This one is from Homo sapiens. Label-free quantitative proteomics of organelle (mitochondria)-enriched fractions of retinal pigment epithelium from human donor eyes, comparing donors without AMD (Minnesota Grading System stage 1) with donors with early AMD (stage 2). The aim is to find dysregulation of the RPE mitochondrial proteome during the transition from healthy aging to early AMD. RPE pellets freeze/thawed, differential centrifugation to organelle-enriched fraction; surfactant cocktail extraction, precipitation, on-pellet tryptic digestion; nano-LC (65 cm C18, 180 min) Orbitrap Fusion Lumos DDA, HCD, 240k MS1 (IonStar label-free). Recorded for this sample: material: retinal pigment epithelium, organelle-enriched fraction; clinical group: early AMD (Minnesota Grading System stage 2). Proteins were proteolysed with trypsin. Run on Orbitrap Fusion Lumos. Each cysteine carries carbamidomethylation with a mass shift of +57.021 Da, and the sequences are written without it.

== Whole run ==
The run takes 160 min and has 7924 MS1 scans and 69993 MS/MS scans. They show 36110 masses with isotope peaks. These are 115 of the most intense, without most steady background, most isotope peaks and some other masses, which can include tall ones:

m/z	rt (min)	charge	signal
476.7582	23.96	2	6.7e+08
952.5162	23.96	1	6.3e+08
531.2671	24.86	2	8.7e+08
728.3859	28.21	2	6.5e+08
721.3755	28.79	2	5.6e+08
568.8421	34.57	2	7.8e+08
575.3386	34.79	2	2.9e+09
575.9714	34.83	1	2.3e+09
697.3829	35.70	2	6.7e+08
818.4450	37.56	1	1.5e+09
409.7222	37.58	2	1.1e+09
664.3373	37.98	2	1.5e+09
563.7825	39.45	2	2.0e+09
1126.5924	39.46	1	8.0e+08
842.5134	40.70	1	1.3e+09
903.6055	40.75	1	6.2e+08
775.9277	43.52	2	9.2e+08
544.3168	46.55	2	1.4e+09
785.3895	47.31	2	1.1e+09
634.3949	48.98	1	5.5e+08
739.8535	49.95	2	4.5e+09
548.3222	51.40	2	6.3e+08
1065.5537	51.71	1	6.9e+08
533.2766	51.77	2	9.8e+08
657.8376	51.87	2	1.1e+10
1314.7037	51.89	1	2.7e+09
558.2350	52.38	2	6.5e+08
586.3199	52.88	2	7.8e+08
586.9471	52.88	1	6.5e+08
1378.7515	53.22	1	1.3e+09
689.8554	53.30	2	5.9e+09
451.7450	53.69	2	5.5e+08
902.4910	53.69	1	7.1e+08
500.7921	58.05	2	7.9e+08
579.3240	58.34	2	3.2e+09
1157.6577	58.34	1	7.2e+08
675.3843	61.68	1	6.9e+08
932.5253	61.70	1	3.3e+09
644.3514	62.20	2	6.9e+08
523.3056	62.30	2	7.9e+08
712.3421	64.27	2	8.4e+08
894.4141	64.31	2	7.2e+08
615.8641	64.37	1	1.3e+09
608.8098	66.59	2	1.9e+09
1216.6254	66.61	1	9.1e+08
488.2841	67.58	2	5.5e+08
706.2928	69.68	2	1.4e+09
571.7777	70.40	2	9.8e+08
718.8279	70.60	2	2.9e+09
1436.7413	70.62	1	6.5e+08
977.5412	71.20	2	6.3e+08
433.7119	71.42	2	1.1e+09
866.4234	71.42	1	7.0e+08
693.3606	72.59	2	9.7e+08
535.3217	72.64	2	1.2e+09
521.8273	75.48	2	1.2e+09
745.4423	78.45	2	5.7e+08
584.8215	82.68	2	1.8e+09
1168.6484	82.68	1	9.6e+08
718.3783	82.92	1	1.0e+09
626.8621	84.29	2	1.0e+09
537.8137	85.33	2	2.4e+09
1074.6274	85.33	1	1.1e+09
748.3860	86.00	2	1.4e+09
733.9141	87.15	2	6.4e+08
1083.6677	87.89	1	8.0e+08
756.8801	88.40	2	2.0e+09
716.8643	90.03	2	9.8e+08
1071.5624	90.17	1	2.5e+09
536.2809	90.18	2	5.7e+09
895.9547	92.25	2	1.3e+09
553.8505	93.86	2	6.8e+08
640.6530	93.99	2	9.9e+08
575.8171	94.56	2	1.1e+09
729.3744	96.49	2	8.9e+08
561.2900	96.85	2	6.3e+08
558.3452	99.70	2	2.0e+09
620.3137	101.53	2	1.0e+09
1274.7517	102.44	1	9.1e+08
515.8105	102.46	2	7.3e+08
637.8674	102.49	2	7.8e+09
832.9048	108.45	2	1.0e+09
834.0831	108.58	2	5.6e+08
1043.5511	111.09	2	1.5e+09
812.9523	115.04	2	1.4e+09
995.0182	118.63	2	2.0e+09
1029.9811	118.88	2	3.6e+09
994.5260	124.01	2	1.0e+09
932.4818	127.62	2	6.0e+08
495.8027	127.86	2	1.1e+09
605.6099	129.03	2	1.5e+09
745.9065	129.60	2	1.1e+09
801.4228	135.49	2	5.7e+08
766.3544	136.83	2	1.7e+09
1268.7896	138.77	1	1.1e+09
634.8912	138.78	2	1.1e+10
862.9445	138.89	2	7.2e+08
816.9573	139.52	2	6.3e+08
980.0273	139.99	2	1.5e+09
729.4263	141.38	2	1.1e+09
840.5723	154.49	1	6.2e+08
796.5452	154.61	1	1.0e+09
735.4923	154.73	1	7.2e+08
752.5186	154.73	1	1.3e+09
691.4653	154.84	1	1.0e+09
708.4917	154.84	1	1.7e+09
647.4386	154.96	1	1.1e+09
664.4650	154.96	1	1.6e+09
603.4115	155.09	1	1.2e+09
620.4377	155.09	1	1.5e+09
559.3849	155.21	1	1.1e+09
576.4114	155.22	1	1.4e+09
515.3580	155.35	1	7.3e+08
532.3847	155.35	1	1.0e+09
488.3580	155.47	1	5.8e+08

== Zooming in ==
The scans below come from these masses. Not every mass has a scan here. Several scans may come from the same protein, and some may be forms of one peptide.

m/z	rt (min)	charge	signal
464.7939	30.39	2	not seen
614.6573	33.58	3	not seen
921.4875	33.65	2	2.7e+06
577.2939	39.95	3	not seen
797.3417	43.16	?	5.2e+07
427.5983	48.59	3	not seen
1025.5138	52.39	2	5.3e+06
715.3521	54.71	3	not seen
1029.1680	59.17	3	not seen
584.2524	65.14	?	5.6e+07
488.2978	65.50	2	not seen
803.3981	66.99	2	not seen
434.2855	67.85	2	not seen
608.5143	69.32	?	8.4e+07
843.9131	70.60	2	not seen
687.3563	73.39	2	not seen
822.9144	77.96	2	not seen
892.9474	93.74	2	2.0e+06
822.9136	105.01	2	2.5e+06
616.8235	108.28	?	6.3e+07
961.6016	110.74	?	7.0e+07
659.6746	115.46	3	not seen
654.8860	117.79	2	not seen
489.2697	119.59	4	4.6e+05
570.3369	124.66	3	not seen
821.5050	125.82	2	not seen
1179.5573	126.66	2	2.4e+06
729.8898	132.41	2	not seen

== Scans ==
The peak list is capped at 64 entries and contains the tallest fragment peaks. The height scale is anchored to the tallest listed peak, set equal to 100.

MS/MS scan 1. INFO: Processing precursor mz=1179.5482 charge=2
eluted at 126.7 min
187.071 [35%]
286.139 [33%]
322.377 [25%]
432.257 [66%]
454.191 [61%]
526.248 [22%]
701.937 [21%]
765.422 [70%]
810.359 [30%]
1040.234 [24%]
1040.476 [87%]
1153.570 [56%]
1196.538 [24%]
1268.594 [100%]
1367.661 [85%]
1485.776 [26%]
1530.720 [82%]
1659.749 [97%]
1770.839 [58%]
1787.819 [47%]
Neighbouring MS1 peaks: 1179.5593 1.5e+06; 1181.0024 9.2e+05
Fragment matches:
mz,ion
187.071,b2
286.139,b3
432.257,y4
454.191,b5-H2O
765.422,y7
810.359,b8-H2O
1040.476,y9
1153.570,y10
1268.594,y11
1367.661,y12
1530.720,y13
1659.749,y14
1787.819,y15
Call: EGVGEVQEYVDICDYAVGLSR
Est. probability: 0.99

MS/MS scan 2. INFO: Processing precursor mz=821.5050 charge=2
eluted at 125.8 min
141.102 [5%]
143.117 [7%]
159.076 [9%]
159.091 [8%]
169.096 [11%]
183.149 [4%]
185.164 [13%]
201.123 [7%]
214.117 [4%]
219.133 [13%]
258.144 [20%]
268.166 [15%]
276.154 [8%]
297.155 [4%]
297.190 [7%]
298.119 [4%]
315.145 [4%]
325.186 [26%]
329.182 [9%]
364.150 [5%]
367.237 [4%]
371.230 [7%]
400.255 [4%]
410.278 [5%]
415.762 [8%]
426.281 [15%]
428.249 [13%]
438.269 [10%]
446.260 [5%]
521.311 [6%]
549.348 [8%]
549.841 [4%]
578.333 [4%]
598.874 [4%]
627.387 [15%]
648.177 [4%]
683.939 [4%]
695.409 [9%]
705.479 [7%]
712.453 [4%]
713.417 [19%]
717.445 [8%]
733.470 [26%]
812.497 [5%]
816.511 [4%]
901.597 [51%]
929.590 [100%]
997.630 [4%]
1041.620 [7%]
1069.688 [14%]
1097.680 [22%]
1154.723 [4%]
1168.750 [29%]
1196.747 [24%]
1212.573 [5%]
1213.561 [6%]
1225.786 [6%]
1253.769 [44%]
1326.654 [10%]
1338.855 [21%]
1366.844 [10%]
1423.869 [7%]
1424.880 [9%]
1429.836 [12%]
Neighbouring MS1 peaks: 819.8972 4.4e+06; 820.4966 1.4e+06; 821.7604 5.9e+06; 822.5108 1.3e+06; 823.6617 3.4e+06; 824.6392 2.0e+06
Fragment matches:
mz,ion
141.102,int. PA-CO
159.076,int. GT
169.096,int. PA
185.164,a2
201.123,y2-H2O
219.133,y2
258.144,y3-H2O
268.166,int. VPA
276.154,y3
325.186,int. PAVG
329.182,int. GIGT
371.230,y4-H2O
415.762,b8^2
426.281,b4
428.249,y5-H2O
438.269,int. PAVGI
446.260,y5
521.311,int. PVPAVG
549.348,b11^2
598.874,b12^2
627.387,b13^2
683.939,b14^2
695.409,y8-H2O
705.479,a7
713.417,y8
733.470,b7
901.597,a9
929.590,b9
1069.688,a11
1097.680,b11
1168.750,a12
1196.747,b12
1253.769,b13
1338.855,a14
1366.844,b14
1423.869,b15
1424.880,b15 iso1
1429.836,y15
Call: LVGRPPLPVPAVGIGTV
Est. probability: 0.99

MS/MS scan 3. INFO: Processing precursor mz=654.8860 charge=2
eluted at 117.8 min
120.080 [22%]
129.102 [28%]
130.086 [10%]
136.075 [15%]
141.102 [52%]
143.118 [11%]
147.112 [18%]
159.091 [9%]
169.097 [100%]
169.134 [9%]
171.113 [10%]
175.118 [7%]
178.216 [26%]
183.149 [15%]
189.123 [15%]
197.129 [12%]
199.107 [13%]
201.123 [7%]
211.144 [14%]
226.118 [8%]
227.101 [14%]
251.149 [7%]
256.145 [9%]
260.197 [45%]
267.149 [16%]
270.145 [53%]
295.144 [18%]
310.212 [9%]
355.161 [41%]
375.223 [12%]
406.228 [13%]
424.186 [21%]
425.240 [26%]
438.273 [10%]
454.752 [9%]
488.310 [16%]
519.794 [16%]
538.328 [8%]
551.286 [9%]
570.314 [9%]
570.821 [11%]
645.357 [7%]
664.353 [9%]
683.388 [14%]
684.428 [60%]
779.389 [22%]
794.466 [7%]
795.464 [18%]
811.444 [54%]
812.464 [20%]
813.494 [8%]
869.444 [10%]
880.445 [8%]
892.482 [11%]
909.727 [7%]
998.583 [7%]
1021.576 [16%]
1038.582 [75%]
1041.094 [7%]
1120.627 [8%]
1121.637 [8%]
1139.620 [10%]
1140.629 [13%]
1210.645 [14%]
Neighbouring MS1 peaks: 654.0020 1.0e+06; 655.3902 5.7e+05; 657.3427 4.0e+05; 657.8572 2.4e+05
Fragment matches:
mz,ion
136.075,immonium Y
171.113,y2-H2O
189.123,y2
251.149,b2
406.228,b7^2
454.752,b8^2
683.388,b6
811.444,b7
1021.576,b9
Call: LHVGYLQPLVAV
Est. probability: 0.90

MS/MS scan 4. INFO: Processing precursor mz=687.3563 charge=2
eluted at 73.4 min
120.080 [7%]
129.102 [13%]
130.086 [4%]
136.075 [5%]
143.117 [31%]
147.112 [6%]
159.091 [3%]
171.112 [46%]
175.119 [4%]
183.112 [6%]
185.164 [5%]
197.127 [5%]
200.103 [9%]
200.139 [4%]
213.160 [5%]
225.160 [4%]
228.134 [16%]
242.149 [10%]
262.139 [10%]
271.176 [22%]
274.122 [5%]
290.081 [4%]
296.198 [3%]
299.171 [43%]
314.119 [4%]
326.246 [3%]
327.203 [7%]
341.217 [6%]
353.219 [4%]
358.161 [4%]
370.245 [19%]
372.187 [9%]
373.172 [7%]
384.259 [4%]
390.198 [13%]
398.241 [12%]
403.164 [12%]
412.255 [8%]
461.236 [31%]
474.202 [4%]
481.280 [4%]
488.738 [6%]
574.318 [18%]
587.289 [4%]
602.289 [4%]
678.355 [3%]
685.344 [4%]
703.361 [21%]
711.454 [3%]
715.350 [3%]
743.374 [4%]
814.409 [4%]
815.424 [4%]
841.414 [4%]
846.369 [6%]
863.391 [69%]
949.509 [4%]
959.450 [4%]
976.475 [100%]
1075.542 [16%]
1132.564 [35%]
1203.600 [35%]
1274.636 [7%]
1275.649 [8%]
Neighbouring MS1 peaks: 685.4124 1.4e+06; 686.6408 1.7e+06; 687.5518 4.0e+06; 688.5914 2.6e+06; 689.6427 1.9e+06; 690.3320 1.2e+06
Fragment matches:
mz,ion
129.102,y1-H2O
130.086,y1-NH3
143.117,a2
147.112,y1
171.112,b2
185.164,int. VL-CO
200.103,int. AQ
213.160,int. VL
228.134,int. AGV
242.149,b3
262.139,y2
271.176,a4
274.122,int. LC
290.081,int. CE
299.171,b4
341.217,int. AGVL
370.245,a5
372.187,y3-H2O
373.172,y3-NH3
390.198,y3
398.241,b5
403.164,int. LCE
461.236,y4
474.202,int. CELA
488.738,y8^2
574.318,y5
678.355,precursor-H2O^2
685.344,y6-H2O
703.361,y6
846.369,y7-NH3
863.391,y7
959.450,y8-NH3
976.475,y8
1075.542,y9
1132.564,y10
1203.600,y11
1274.636,y12
1275.649,y12 iso1
Call: VAAGVLCELAQDK
Est. probability: 0.99

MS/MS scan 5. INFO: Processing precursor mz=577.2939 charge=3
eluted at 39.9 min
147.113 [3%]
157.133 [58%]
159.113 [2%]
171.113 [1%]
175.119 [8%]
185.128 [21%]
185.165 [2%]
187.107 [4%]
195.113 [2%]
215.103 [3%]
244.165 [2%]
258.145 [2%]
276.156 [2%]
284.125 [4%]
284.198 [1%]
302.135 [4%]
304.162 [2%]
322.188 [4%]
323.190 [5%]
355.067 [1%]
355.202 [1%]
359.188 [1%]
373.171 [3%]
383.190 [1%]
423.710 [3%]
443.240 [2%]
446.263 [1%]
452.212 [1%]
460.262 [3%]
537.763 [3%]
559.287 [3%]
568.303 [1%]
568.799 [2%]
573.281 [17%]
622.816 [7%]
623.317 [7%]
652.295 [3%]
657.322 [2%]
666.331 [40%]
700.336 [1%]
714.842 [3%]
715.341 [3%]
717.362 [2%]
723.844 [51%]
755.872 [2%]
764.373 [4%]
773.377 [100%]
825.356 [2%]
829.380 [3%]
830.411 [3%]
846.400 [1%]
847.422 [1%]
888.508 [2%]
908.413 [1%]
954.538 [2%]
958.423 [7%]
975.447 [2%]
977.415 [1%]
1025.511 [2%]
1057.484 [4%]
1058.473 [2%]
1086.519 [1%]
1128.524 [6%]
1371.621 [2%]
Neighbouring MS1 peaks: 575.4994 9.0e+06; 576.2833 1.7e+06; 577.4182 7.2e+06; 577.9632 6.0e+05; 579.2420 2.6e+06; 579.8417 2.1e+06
Fragment matches:
mz,ion
157.133,a2
159.113,int. SV-CO
171.113,int. VA
175.119,y1
185.128,b2
187.107,int. SV
215.103,int. VD
258.145,int. SVA
284.125,int. VDS-H2O
284.198,b3
302.135,int. VDS
304.162,y2
359.188,y5^2
373.171,int. DSVA
423.710,y6^2
443.240,y3-NH3
460.262,y3
537.763,y8^2
573.281,y9^2
622.816,y10^2
623.317,y10^2 iso1
657.322,y11-H2O^2
666.331,y11^2
700.336,y5-NH3
714.842,y12-H2O^2
715.341,y12-H2O^2 iso1
717.362,y5
723.844,y12^2
764.373,y13-H2O^2
773.377,y13^2
829.380,y6-NH3
846.400,y6
958.423,y7-NH3
975.447,y7
1057.484,y8-NH3
1128.524,y9-NH3
Call: AIVDSVAVEEQERER
Est. probability: 0.99

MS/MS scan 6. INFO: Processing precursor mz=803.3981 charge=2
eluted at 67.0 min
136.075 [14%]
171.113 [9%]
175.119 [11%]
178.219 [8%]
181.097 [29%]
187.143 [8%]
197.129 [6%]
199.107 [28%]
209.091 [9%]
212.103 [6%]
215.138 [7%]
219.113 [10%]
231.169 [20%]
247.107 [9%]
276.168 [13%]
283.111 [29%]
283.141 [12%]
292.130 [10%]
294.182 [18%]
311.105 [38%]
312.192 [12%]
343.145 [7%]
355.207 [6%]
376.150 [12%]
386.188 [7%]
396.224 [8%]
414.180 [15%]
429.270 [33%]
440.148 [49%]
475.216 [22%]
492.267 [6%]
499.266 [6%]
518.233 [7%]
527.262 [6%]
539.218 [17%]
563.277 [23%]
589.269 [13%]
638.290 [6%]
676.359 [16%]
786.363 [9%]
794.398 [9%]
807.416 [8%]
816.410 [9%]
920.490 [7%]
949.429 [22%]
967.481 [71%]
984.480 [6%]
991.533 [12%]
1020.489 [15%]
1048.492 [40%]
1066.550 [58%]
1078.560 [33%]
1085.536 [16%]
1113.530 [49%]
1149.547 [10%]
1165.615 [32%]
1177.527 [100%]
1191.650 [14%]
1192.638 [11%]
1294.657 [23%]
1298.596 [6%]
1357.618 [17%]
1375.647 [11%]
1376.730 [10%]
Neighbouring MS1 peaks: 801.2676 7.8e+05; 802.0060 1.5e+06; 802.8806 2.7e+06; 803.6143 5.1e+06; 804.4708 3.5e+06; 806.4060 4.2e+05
Fragment matches:
mz,ion
136.075,immonium Y
219.113,a2
231.169,y2
247.107,b2
294.182,int. PTI-H2O
312.192,int. PTI
429.270,y4
475.216,b8^2
518.233,b4
589.269,b10^2
786.363,b7
794.398,precursor-H2O^2
949.429,b8
1020.489,a9
1048.492,b9
1113.530,b10-CH4SO
1177.527,b10
1357.618,b12-H2O
1375.647,b12
Call: VM[+15.9949]DRPGNYVEPTIV
Est. probability: 0.95
Also possible: VMDRP[+15.9949]GNYVEPTIV [0.05]
The doubt is over which residue is modified.

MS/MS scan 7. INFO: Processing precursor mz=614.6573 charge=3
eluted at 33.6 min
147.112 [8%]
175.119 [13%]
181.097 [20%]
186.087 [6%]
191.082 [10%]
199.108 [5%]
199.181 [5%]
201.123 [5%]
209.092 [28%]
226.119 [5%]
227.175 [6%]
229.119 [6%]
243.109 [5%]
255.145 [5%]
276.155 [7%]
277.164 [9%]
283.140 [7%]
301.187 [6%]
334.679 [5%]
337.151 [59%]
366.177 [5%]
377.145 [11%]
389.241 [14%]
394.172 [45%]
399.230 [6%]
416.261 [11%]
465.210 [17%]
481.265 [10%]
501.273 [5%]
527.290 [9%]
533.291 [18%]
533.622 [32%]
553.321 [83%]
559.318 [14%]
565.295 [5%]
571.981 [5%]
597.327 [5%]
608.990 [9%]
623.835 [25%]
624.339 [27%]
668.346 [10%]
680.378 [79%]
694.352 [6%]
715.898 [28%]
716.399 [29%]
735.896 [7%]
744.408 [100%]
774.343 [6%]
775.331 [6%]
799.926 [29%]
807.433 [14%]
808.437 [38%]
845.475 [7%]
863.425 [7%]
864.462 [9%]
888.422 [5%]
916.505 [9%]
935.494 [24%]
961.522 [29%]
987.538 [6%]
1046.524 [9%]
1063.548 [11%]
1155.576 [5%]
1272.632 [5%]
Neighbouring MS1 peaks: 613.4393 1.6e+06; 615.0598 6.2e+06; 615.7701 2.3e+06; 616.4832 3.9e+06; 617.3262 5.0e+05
Fragment matches:
mz,ion
175.119,y1
186.087,int. QG
199.108,a2
209.092,b2-H2O
226.119,int. PQ
277.164,y5^2
283.140,int. PQG
334.679,y6^2
337.151,b3-H2O
394.172,b4-H2O
416.261,y4
465.210,b5-H2O
481.265,y9^2
553.321,y5
559.318,y10^2
608.990,precursor-NH3^3
623.835,y11^2
624.339,y11^2 iso1
668.346,y6
680.378,y12^2
715.898,y13^2
716.399,y13^2 iso1
735.896,y14-NH3^2
744.408,y14^2
799.926,y15-NH3^2
808.437,y15^2
864.462,y8
961.522,y9
1272.632,b12-NH3
Call: EPQGALERPPVDHGLAR
Est. probability: 0.99

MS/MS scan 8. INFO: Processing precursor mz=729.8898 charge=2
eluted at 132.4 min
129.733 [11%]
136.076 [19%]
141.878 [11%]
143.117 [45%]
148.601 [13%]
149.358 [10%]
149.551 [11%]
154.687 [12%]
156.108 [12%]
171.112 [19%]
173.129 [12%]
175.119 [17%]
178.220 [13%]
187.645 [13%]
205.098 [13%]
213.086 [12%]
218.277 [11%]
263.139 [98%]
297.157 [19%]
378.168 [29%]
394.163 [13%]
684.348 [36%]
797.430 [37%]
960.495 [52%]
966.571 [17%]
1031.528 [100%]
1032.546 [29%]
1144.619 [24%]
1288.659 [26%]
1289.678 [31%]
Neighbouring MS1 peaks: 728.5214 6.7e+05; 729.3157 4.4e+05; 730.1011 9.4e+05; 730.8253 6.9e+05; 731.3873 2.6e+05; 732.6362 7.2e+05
Fragment matches:
mz,ion
136.076,immonium Y
143.117,a2
171.112,b2
175.119,y1
297.157,b4-H2O
684.348,y5
797.430,y6
960.495,y7
1031.528,y8
1144.619,y9
1288.659,y11
Call: AVGSIAYLFFTNR
Est. probability: 0.99

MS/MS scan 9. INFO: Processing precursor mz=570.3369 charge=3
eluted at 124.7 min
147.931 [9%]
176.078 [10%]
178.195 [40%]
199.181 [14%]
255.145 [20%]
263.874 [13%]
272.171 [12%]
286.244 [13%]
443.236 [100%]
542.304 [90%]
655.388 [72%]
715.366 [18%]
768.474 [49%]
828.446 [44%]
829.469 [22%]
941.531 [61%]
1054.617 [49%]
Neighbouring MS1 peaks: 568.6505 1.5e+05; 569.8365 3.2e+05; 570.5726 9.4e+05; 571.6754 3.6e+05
Fragment matches:
mz,ion
255.145,y2-NH3
272.171,y2
443.236,y4
542.304,y5
655.388,y6
715.366,b5
768.474,y7
828.446,b6
941.531,b7
1054.617,b8
Call: FWRPQLLLLVGNPR
Est. probability: 0.99

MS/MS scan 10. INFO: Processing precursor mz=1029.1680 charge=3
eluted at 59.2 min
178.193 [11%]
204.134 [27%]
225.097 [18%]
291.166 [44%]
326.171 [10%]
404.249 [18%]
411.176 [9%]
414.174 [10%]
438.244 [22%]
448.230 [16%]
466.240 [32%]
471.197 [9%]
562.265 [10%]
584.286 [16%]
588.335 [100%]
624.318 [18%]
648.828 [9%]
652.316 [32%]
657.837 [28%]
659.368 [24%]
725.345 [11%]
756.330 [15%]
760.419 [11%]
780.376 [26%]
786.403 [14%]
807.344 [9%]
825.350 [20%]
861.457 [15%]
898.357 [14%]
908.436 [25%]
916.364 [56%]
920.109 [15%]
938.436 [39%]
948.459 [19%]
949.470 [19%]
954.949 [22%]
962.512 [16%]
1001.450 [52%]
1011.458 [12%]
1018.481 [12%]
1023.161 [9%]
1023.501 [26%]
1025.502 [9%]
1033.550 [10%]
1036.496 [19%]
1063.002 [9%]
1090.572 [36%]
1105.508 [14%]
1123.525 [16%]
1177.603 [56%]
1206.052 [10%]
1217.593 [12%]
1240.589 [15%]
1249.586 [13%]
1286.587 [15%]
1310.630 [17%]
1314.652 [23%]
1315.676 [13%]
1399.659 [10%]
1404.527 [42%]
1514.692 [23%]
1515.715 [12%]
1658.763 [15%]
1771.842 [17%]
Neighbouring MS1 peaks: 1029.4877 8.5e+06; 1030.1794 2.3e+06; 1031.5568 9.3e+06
Fragment matches:
mz,ion
204.134,y2
225.097,int. SH
291.166,y3
404.249,y4
411.176,int. SHW
438.244,a5
448.230,b5-H2O
466.240,b5
562.265,b10^2
588.335,y6
648.828,y14-H2O^2
652.316,b6
657.837,y14^2
659.368,y7
760.419,y8
780.376,b7
786.403,y17^2
861.457,y9
908.436,b8
954.949,b17^2
962.512,y10
1018.481,b9-H2O
1023.161,precursor-H2O^3
1023.501,precursor-NH3^3
1025.502,y21^2
1033.550,y11
1036.496,b9
1090.572,y12
1105.508,b10-H2O
1123.525,b10
1177.603,y13
1217.593,y24^2
1240.589,b24-H2O^2
1249.586,b24^2
1286.587,b11
1310.630,y25^2
1314.652,y14
1399.659,b12
1514.692,b13
1658.763,b15
1771.842,b16
Call: AAVSHWQQQSYLDSGIHSGATTTAPSLSGK
Est. probability: 0.99

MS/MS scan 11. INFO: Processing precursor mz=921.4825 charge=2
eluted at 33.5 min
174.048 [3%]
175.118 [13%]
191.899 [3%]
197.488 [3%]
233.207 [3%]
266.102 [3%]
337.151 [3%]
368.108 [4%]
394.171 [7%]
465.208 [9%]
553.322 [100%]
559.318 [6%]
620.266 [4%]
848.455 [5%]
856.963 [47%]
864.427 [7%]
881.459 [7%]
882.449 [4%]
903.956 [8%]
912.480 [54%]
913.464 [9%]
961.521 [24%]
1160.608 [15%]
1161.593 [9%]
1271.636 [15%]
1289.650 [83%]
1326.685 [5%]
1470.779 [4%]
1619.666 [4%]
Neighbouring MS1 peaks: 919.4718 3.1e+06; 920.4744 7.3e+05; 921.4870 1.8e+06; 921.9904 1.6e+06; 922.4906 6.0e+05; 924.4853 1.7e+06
Same neutral mass as scan 7, in a different charge state and at about the same time. Recurring here: scan 7's y1, y5, y9 and y10^2.
Fragment matches:
mz,ion
175.118,y1
337.151,b3-H2O
394.171,b4-H2O
465.208,b5-H2O
553.322,y5
559.318,y10^2
848.455,y16-NH3^2
856.963,y16^2
864.427,b8-NH3
881.459,b8
912.480,precursor-H2O^2
961.521,y9
1271.636,b12-H2O
1289.650,b12
1470.779,y14-NH3
Call: EPQGALERPPVDHGLAR
Est. probability: 0.90

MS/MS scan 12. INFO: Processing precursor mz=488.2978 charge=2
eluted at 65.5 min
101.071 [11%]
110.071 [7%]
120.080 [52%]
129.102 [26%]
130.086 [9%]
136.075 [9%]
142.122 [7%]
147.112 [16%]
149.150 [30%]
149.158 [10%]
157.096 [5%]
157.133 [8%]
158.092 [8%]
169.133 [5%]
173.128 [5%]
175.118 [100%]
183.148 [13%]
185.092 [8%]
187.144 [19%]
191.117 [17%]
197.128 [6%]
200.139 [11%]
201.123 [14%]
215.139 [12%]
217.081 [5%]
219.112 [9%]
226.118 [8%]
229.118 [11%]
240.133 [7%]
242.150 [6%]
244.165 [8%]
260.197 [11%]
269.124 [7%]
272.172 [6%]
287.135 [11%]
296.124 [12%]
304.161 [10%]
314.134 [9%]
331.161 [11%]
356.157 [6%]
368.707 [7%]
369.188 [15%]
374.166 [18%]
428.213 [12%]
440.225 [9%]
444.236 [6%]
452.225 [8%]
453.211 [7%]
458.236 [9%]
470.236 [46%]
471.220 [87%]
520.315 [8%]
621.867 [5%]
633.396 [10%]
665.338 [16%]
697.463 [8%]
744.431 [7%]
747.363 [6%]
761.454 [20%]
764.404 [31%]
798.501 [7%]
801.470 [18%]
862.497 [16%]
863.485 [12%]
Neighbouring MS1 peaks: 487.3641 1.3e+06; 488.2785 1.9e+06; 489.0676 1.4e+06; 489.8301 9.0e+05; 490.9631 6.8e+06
Fragment matches:
mz,ion
101.071,immonium Q
129.102,y1-H2O
130.086,y1-NH3
147.112,y1
187.144,a2
197.128,b2-H2O
215.139,b2
260.197,y2
520.315,y4
633.396,y5
697.463,y6-CH4SO
744.431,y6-NH3
761.454,y6
798.501,y7-CH4SO
862.497,y7
Call: LTQIM[+15.9949]LLK
Est. probability: 0.90

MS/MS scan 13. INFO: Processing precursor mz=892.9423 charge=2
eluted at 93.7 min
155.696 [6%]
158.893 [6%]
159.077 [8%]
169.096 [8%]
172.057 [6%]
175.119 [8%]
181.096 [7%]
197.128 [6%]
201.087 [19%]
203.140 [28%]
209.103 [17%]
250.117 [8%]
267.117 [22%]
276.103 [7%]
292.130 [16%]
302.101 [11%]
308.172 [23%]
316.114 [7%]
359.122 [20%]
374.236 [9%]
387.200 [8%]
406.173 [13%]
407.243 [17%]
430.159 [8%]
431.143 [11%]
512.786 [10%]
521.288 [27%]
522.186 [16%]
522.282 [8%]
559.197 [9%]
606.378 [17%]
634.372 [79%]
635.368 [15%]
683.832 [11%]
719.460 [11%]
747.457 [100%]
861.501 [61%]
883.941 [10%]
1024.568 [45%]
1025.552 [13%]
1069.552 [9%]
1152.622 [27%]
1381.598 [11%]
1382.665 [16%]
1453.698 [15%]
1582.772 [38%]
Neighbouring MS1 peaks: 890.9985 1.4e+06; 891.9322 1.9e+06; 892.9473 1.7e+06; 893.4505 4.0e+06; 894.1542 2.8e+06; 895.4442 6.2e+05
Fragment matches:
mz,ion
201.087,int. AE
203.140,y2
209.103,b2
292.130,int. YQ
302.101,int. DDA
308.172,b3
316.114,int. DAE
359.122,int. QDD
406.173,int. NYQ
407.243,b4
430.159,int. QDDA
431.143,int. DDAE
512.786,b9^2
521.288,b5
522.186,int. YQDD
606.378,a6
634.372,b6
719.460,a7
747.457,b7
861.501,b8
883.941,precursor-H2O^2
1024.568,b9
1152.622,b10
1382.665,b12
1453.698,b13
1582.772,b14
Call: HAVVNLINYQDDAELA
Est. probability: 0.99

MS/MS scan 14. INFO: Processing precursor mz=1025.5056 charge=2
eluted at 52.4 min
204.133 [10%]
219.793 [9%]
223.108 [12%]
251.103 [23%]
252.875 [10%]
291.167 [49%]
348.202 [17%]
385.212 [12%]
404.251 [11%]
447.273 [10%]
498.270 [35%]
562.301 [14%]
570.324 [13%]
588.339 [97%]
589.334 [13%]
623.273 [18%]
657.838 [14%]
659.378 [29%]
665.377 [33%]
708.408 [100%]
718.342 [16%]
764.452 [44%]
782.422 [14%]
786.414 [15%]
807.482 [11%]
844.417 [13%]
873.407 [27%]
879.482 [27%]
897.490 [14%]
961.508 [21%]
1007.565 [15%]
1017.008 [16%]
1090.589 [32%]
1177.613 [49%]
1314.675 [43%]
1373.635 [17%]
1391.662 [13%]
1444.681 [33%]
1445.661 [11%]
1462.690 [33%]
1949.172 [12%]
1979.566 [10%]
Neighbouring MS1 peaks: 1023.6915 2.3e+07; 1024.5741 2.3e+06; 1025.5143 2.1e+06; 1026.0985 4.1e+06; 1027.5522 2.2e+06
Relative to scan 10, the neutral mass is about 1035.49 Da lighter. Shared peaks include that scan's y4, y6, y7, y12, y13, y14, y14^2 and y17^2. Shifted by that mass: scan 10's b11 to 251.103 (b2 here), b15 to 623.273 (b6 here).
Fragment matches:
mz,ion
204.133,y2
223.108,a2
251.103,b2
291.167,y3
385.212,int. PSLS
404.251,y4
570.324,y6-H2O
588.339,y6
623.273,b6
657.838,y14^2
659.378,y7
718.342,b7-H2O
786.414,y17^2
873.407,b8
1017.008,precursor-NH3^2
1090.589,y12
1177.613,y13
1314.675,y14
1373.635,b14-H2O
1391.662,b14
1444.681,b15-H2O
1462.690,b15
Call: SYLDSGIHSGATTTAPSLSGK
Est. probability: 0.99

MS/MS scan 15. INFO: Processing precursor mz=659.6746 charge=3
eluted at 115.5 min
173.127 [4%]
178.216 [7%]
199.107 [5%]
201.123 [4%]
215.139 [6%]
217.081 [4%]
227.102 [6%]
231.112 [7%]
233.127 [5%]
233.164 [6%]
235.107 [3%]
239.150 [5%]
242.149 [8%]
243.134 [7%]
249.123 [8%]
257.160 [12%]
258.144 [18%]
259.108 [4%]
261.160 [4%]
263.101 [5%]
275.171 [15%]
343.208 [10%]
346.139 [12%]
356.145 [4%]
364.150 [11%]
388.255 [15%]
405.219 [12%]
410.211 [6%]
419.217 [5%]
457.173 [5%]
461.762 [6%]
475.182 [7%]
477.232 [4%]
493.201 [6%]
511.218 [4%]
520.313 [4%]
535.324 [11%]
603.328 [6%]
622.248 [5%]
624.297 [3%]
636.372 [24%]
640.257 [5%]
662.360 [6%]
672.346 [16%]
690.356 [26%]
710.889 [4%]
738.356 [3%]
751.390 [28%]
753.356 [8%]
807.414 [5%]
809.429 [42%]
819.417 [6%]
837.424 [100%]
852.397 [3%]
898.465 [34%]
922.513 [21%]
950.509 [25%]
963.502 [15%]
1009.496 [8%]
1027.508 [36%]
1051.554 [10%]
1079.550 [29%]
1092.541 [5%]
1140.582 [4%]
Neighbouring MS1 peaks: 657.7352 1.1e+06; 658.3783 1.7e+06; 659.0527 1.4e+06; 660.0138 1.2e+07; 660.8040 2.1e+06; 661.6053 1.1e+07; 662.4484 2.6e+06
Fragment matches:
mz,ion
215.139,int. IE-CO
217.081,int. DT
231.112,int. TF-H2O
233.164,int. FI-CO
235.107,int. SF
242.149,int. IQ
243.134,int. IE
249.123,int. TF
257.160,y2-H2O
258.144,y2-NH3
261.160,int. FI
263.101,int. FD
275.171,y2
343.208,b3
346.139,int. FDT-H2O
364.150,int. FDT
388.255,y3
410.211,b7-H2O^2
419.217,b7^2
477.232,int. SFIE
511.218,int. FDTF
535.324,y4
603.328,b5
636.372,y5
662.360,a6
672.346,b6-H2O
690.356,b6
751.390,y6
809.429,a7
819.417,b7-H2O
837.424,b7
898.465,y7
922.513,a8
950.509,b8
1009.496,y8-H2O
1027.508,y8
1051.554,a9
1079.550,b9
1140.582,y9
Call: VSRPYSFIEFDTFIQK
Est. probability: 0.99

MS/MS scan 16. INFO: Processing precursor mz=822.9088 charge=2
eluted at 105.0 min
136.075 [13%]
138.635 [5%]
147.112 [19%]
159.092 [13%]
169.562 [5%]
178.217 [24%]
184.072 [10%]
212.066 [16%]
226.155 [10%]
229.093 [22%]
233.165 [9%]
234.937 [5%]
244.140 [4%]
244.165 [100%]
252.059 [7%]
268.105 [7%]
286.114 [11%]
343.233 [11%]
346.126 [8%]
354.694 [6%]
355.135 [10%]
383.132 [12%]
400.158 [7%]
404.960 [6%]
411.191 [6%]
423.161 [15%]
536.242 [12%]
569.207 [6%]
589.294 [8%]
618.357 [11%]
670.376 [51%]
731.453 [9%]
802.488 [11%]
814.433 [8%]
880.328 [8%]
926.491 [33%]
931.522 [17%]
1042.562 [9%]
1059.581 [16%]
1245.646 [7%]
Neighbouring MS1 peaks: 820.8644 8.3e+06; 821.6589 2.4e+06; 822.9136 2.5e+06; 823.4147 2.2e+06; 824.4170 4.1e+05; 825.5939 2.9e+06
Fragment matches:
mz,ion
147.112,y1
159.092,immonium W
212.066,b2-NH3
226.155,y2-H2O
229.093,b2
244.165,y2
268.105,b3-H2O
286.114,b3
343.233,y3
383.132,b4-NH3
400.158,b4
569.207,b5-NH3
618.357,y5
802.488,y7
931.522,y8
1042.562,y9-NH3
1059.581,y9
Call: NNGNWQEALQFVPK
Est. probability: 0.99

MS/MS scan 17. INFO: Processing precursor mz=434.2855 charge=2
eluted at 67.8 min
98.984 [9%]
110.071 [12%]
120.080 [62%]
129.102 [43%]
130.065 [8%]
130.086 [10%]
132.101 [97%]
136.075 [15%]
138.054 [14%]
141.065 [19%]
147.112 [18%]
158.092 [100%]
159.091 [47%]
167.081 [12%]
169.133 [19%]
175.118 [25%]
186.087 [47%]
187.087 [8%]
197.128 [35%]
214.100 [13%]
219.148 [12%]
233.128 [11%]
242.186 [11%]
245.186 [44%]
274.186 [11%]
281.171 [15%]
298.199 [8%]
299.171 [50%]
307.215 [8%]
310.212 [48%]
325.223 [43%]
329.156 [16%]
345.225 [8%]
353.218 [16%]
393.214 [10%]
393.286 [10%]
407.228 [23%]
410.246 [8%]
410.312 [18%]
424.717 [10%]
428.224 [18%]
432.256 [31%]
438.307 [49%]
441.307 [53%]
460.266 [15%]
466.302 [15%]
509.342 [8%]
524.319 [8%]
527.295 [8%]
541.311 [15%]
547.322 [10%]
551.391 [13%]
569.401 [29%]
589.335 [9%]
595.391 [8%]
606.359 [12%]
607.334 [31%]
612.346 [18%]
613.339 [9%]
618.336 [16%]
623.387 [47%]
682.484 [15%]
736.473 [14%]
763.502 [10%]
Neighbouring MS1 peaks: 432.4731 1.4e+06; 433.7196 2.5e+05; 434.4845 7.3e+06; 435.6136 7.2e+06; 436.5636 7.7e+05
Fragment matches:
mz,ion
132.101,y1
158.092,a2
186.087,b2
245.186,y2
299.171,b3
310.212,int. PVL
325.223,int. KPV
438.307,int. IKPV
441.307,y4
524.319,b5
569.401,y5
595.391,a6
606.359,b6-NH3
623.387,b6
682.484,y6
736.473,b7
Call: NAIKPVLI
Est. probability: 0.99

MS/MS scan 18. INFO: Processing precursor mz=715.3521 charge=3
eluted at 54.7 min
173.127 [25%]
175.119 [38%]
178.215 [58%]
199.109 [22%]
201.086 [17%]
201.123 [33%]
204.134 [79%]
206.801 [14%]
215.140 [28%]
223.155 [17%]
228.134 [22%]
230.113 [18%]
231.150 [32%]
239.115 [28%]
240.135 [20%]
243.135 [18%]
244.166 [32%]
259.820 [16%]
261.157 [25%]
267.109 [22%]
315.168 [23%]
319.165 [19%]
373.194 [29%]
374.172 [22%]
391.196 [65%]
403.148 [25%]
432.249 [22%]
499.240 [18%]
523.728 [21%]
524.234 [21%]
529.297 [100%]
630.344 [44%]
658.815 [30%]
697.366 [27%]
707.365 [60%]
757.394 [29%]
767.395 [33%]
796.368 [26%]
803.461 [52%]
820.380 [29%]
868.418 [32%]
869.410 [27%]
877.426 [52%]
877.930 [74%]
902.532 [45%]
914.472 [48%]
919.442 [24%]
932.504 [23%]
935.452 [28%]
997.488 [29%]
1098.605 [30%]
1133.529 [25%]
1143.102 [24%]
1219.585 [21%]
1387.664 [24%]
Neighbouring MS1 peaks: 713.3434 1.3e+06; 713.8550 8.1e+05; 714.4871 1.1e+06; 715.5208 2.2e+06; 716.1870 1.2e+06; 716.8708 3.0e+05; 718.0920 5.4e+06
Fragment matches:
mz,ion
204.134,y2
315.168,y3-H2O
374.172,b3-NH3
391.196,b3
432.249,y4
523.728,b8^2
524.234,b8^2 iso1
529.297,y5
630.344,y6
767.395,y7
820.380,y14-NH3^2
868.418,y15-H2O^2
877.426,y15^2
877.930,y15^2 iso1
914.472,y8
1098.605,y10
Call: KFDPYEHEALFHTPVEGK
Est. probability: 0.90

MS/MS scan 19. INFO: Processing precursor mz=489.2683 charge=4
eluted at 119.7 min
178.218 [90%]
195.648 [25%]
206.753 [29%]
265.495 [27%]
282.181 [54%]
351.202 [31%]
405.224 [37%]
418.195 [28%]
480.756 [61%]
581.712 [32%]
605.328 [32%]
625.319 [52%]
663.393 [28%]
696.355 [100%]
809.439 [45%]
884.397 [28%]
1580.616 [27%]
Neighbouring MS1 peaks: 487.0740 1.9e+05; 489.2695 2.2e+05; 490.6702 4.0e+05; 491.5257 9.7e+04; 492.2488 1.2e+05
Fragment matches: nothing assigned
Call: unidentified

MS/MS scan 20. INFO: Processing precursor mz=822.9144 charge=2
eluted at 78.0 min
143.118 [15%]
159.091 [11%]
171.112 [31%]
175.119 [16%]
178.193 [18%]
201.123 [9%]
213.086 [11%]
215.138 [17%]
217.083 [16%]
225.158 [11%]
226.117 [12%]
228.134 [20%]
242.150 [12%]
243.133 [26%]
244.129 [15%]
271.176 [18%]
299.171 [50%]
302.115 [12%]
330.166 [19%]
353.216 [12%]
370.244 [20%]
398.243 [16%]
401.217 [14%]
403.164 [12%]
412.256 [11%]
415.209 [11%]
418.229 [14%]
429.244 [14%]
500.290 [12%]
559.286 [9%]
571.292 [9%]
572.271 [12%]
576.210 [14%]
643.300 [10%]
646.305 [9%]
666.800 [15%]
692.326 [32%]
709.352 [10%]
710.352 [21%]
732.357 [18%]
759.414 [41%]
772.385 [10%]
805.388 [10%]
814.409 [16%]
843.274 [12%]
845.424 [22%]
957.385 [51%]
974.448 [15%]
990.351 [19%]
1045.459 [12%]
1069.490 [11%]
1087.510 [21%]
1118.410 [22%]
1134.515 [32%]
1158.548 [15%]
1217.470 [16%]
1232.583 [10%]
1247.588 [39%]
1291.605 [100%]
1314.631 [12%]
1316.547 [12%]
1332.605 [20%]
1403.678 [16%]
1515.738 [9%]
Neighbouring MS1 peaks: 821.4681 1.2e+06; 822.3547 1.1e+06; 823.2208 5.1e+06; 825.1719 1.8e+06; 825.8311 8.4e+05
Relative to scan 4, this peptide measures about 271.12 Da heavier. Shared peaks include that scan's b2, b3, b4 and b5. Moved by the same mass: scan 4's y1 to 418.229 (y4 here), y4 to 732.357 (y7 here), y5 to 845.424 (y8 here), y7 to 1134.515 (y10 here), y8 to 1247.588 (y11 here).
Fragment matches:
mz,ion
143.118,a2
171.112,b2
228.134,int. AGV
242.150,b3
271.176,a4
299.171,b4
370.244,a5
398.243,b5
403.164,int. LCE
418.229,y4
643.300,y6-H2O
732.357,y7
814.409,precursor-NH3^2
845.424,y8
1134.515,y10
1247.588,y11
1403.678,y13
Call: VAAGVLCELAQDKEAA
Est. probability: 0.99

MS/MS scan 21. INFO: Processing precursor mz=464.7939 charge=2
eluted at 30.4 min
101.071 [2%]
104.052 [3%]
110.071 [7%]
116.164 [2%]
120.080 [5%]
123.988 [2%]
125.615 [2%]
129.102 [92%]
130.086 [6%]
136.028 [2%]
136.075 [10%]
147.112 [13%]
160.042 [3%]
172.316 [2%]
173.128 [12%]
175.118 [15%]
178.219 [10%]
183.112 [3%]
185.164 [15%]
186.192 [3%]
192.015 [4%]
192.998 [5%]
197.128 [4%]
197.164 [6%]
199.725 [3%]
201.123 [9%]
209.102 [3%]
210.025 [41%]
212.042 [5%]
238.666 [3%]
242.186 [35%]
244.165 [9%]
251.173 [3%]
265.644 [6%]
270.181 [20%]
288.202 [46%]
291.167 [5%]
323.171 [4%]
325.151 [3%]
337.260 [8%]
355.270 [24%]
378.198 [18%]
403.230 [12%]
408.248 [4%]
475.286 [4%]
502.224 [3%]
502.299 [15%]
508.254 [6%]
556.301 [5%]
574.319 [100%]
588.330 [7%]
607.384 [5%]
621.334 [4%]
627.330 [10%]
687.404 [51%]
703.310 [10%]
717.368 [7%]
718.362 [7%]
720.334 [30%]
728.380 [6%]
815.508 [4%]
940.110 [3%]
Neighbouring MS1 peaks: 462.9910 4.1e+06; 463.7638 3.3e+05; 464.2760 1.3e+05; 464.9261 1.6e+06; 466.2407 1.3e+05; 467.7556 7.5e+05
Fragment matches:
mz,ion
129.102,y1-H2O
130.086,y1-NH3
147.112,y1
242.186,b2
291.167,y3
337.260,b3-H2O
355.270,b3
378.198,y4
408.248,y8^2
574.319,y6
687.404,y7
Call: LKIPVSGSK
Est. probability: 0.99

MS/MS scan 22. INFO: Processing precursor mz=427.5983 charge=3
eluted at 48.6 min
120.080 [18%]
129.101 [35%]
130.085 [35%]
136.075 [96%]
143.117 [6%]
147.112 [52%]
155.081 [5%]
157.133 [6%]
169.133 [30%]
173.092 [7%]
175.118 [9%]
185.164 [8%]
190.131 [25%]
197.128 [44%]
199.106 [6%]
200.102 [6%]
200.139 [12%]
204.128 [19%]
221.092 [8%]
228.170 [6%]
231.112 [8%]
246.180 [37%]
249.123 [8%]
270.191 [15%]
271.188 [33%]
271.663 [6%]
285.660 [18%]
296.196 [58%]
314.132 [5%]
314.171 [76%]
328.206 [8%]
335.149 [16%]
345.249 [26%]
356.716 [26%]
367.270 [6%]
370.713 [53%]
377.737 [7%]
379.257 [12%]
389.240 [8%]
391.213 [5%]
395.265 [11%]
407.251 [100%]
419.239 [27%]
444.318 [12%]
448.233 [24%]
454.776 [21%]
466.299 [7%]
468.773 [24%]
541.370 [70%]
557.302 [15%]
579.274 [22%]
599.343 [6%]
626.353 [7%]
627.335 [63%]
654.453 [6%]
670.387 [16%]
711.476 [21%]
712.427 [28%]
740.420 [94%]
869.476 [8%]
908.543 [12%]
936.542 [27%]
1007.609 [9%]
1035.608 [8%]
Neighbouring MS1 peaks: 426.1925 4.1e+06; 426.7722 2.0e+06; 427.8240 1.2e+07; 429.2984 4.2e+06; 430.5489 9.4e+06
Fragment matches:
mz,ion
129.101,y1-H2O
130.085,y1-NH3
136.075,immonium Y
147.112,y1
169.133,int. PV-CO
197.128,int. PV
204.128,b3^2
221.092,int. YG
228.170,y2-H2O
246.180,y2
270.191,b2
271.188,y5^2
285.660,b4^2
296.196,int. PVV
314.171,b5^2
345.249,y3
370.713,b6^2
379.257,a3
389.240,b3-H2O
395.265,int. PVVV
407.251,b3
419.239,b7^2
444.318,y4
468.773,b8^2
541.370,y5
599.343,a5
627.335,b5
654.453,y6
711.476,y7
712.427,a6
740.420,b6
908.543,a8
936.542,b8
1007.609,a9
1035.608,b9
Call: RLHYGLPVVVK
Est. probability: 0.99

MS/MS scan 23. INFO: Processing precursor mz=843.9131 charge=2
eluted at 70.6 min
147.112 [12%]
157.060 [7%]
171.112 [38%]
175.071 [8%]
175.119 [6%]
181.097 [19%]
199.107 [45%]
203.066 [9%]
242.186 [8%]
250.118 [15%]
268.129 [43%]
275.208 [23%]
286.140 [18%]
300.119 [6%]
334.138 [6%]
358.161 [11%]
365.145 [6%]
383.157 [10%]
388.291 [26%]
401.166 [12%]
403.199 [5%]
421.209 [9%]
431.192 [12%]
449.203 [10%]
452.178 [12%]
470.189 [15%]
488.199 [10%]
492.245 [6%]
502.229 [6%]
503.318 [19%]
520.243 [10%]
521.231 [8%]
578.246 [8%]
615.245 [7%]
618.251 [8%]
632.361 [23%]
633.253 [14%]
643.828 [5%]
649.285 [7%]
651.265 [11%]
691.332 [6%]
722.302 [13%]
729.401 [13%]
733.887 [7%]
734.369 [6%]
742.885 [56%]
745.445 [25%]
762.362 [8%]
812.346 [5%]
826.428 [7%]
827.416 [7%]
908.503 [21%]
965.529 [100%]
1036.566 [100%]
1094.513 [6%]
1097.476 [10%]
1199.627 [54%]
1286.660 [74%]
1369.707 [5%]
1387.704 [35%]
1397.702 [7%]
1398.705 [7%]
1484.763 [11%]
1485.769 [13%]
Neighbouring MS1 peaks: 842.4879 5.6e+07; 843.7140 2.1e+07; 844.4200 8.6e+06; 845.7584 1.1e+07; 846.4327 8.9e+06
Fragment matches:
mz,ion
147.112,y1
171.112,int. PT-CO
175.071,a2
181.097,int. PT-H2O
199.107,int. PT
203.066,b2
242.186,int. LK
268.129,int. PTS-H2O
275.208,y2
286.140,int. PTS
300.119,b3
358.161,int. IED
383.157,b4-H2O
388.291,y3
401.166,b4
449.203,int. PTSY
470.189,b5-H2O
488.199,b5
503.318,y4
520.243,int. PTSYA
632.361,y5
633.253,b6-H2O
643.828,y11^2
651.265,b6
722.302,b7
734.369,y13-NH3^2
742.885,y13^2
745.445,y6
908.503,y7
965.529,y8
1036.566,y9
1199.627,y10
1286.660,y11
1369.707,y12-H2O
1387.704,y12
1484.763,y13
1485.769,y13 iso1
Call: SDPTSYAGYIEDLKK
Est. probability: 0.99

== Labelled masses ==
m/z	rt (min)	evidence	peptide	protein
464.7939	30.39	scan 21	LKIPVSGSK	COA1
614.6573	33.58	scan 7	EPQGALERPPVDHGLAR	DHTKD1
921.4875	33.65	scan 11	EPQGALERPPVDHGLAR	DHTKD1
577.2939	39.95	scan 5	AIVDSVAVEEQERER	EFR3B
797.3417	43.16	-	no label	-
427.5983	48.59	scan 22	RLHYGLPVVVK	CTNNB1
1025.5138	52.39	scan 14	SYLDSGIHSGATTTAPSLSGK	CTNNB1
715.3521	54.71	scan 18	KFDPYEHEALFHTPVEGK	GRPEL1
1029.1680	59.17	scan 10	AAVSHWQQQSYLDSGIHSGATTTAPSLSGK	CTNNB1
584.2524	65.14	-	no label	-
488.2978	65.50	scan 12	LTQIM[+15.9949]LLK	EFR3B (or a close relative)
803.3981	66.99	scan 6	VM[+15.9949]DRPGNYVEPTIV (site uncertain)	ALDH7A1
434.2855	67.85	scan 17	NAIKPVLI	EFR3B
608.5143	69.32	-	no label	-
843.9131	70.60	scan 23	SDPTSYAGYIEDLKK	ATP1B3
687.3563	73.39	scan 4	VAAGVLCELAQDK	CTNNB1 (or a close relative)
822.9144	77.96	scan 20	VAAGVLCELAQDKEAA	CTNNB1 (or a close relative)
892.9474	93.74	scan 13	HAVVNLINYQDDAELA	CTNNB1
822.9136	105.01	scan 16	NNGNWQEALQFVPK	TRMT10C
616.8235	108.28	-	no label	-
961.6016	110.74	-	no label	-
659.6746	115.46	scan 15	VSRPYSFIEFDTFIQK	SEC22B
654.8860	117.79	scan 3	LHVGYLQPLVAV	ATP1B3
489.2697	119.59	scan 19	no label	-
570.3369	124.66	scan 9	FWRPQLLLLVGNPR	SLC12A9
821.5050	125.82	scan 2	LVGRPPLPVPAVGIGTV	DHTKD1
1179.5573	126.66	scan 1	EGVGEVQEYVDICDYAVGLSR	ALDH7A1
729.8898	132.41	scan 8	AVGSIAYLFFTNR	LDLR

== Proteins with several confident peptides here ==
- Scans 1 and 6: 2 peptides of Alpha-aminoadipic semialdehyde dehydrogenase (ALDH7A1, P49419). These scans cover residues 142-162 and 401-414 of its 539 residues.
- Scans 2, 7 and 11: 2 peptides of 2-oxoadipate dehydrogenase complex component E1 (DHTKD1, Q96HY7). These scans cover residues 42-58 and 889-905 of its 919 residues.
- Scans 3 and 23: 2 peptides of Sodium/potassium-transporting ATPase subunit beta-3 (ATP1B3, P54709). These scans cover residues 98-112 and 222-233 of its 279 residues.
- Scans 4, 10, 13, 14, 20 and 22: 6 peptides of Catenin beta-1 (CTNNB1, P35222). These scans cover residues 20-49, 134-149, 486-496 and 613-628 of its 781 residues. 2 of the peptides could also come from a close relative.
- Scans 5, 12 and 17: 3 peptides of Protein EFR3 homolog B (EFR3B, Q9Y2G0). These scans cover residues 250-257, 426-433 and 729-743 of its 817 residues. 1 of the peptides could also come from a close relative.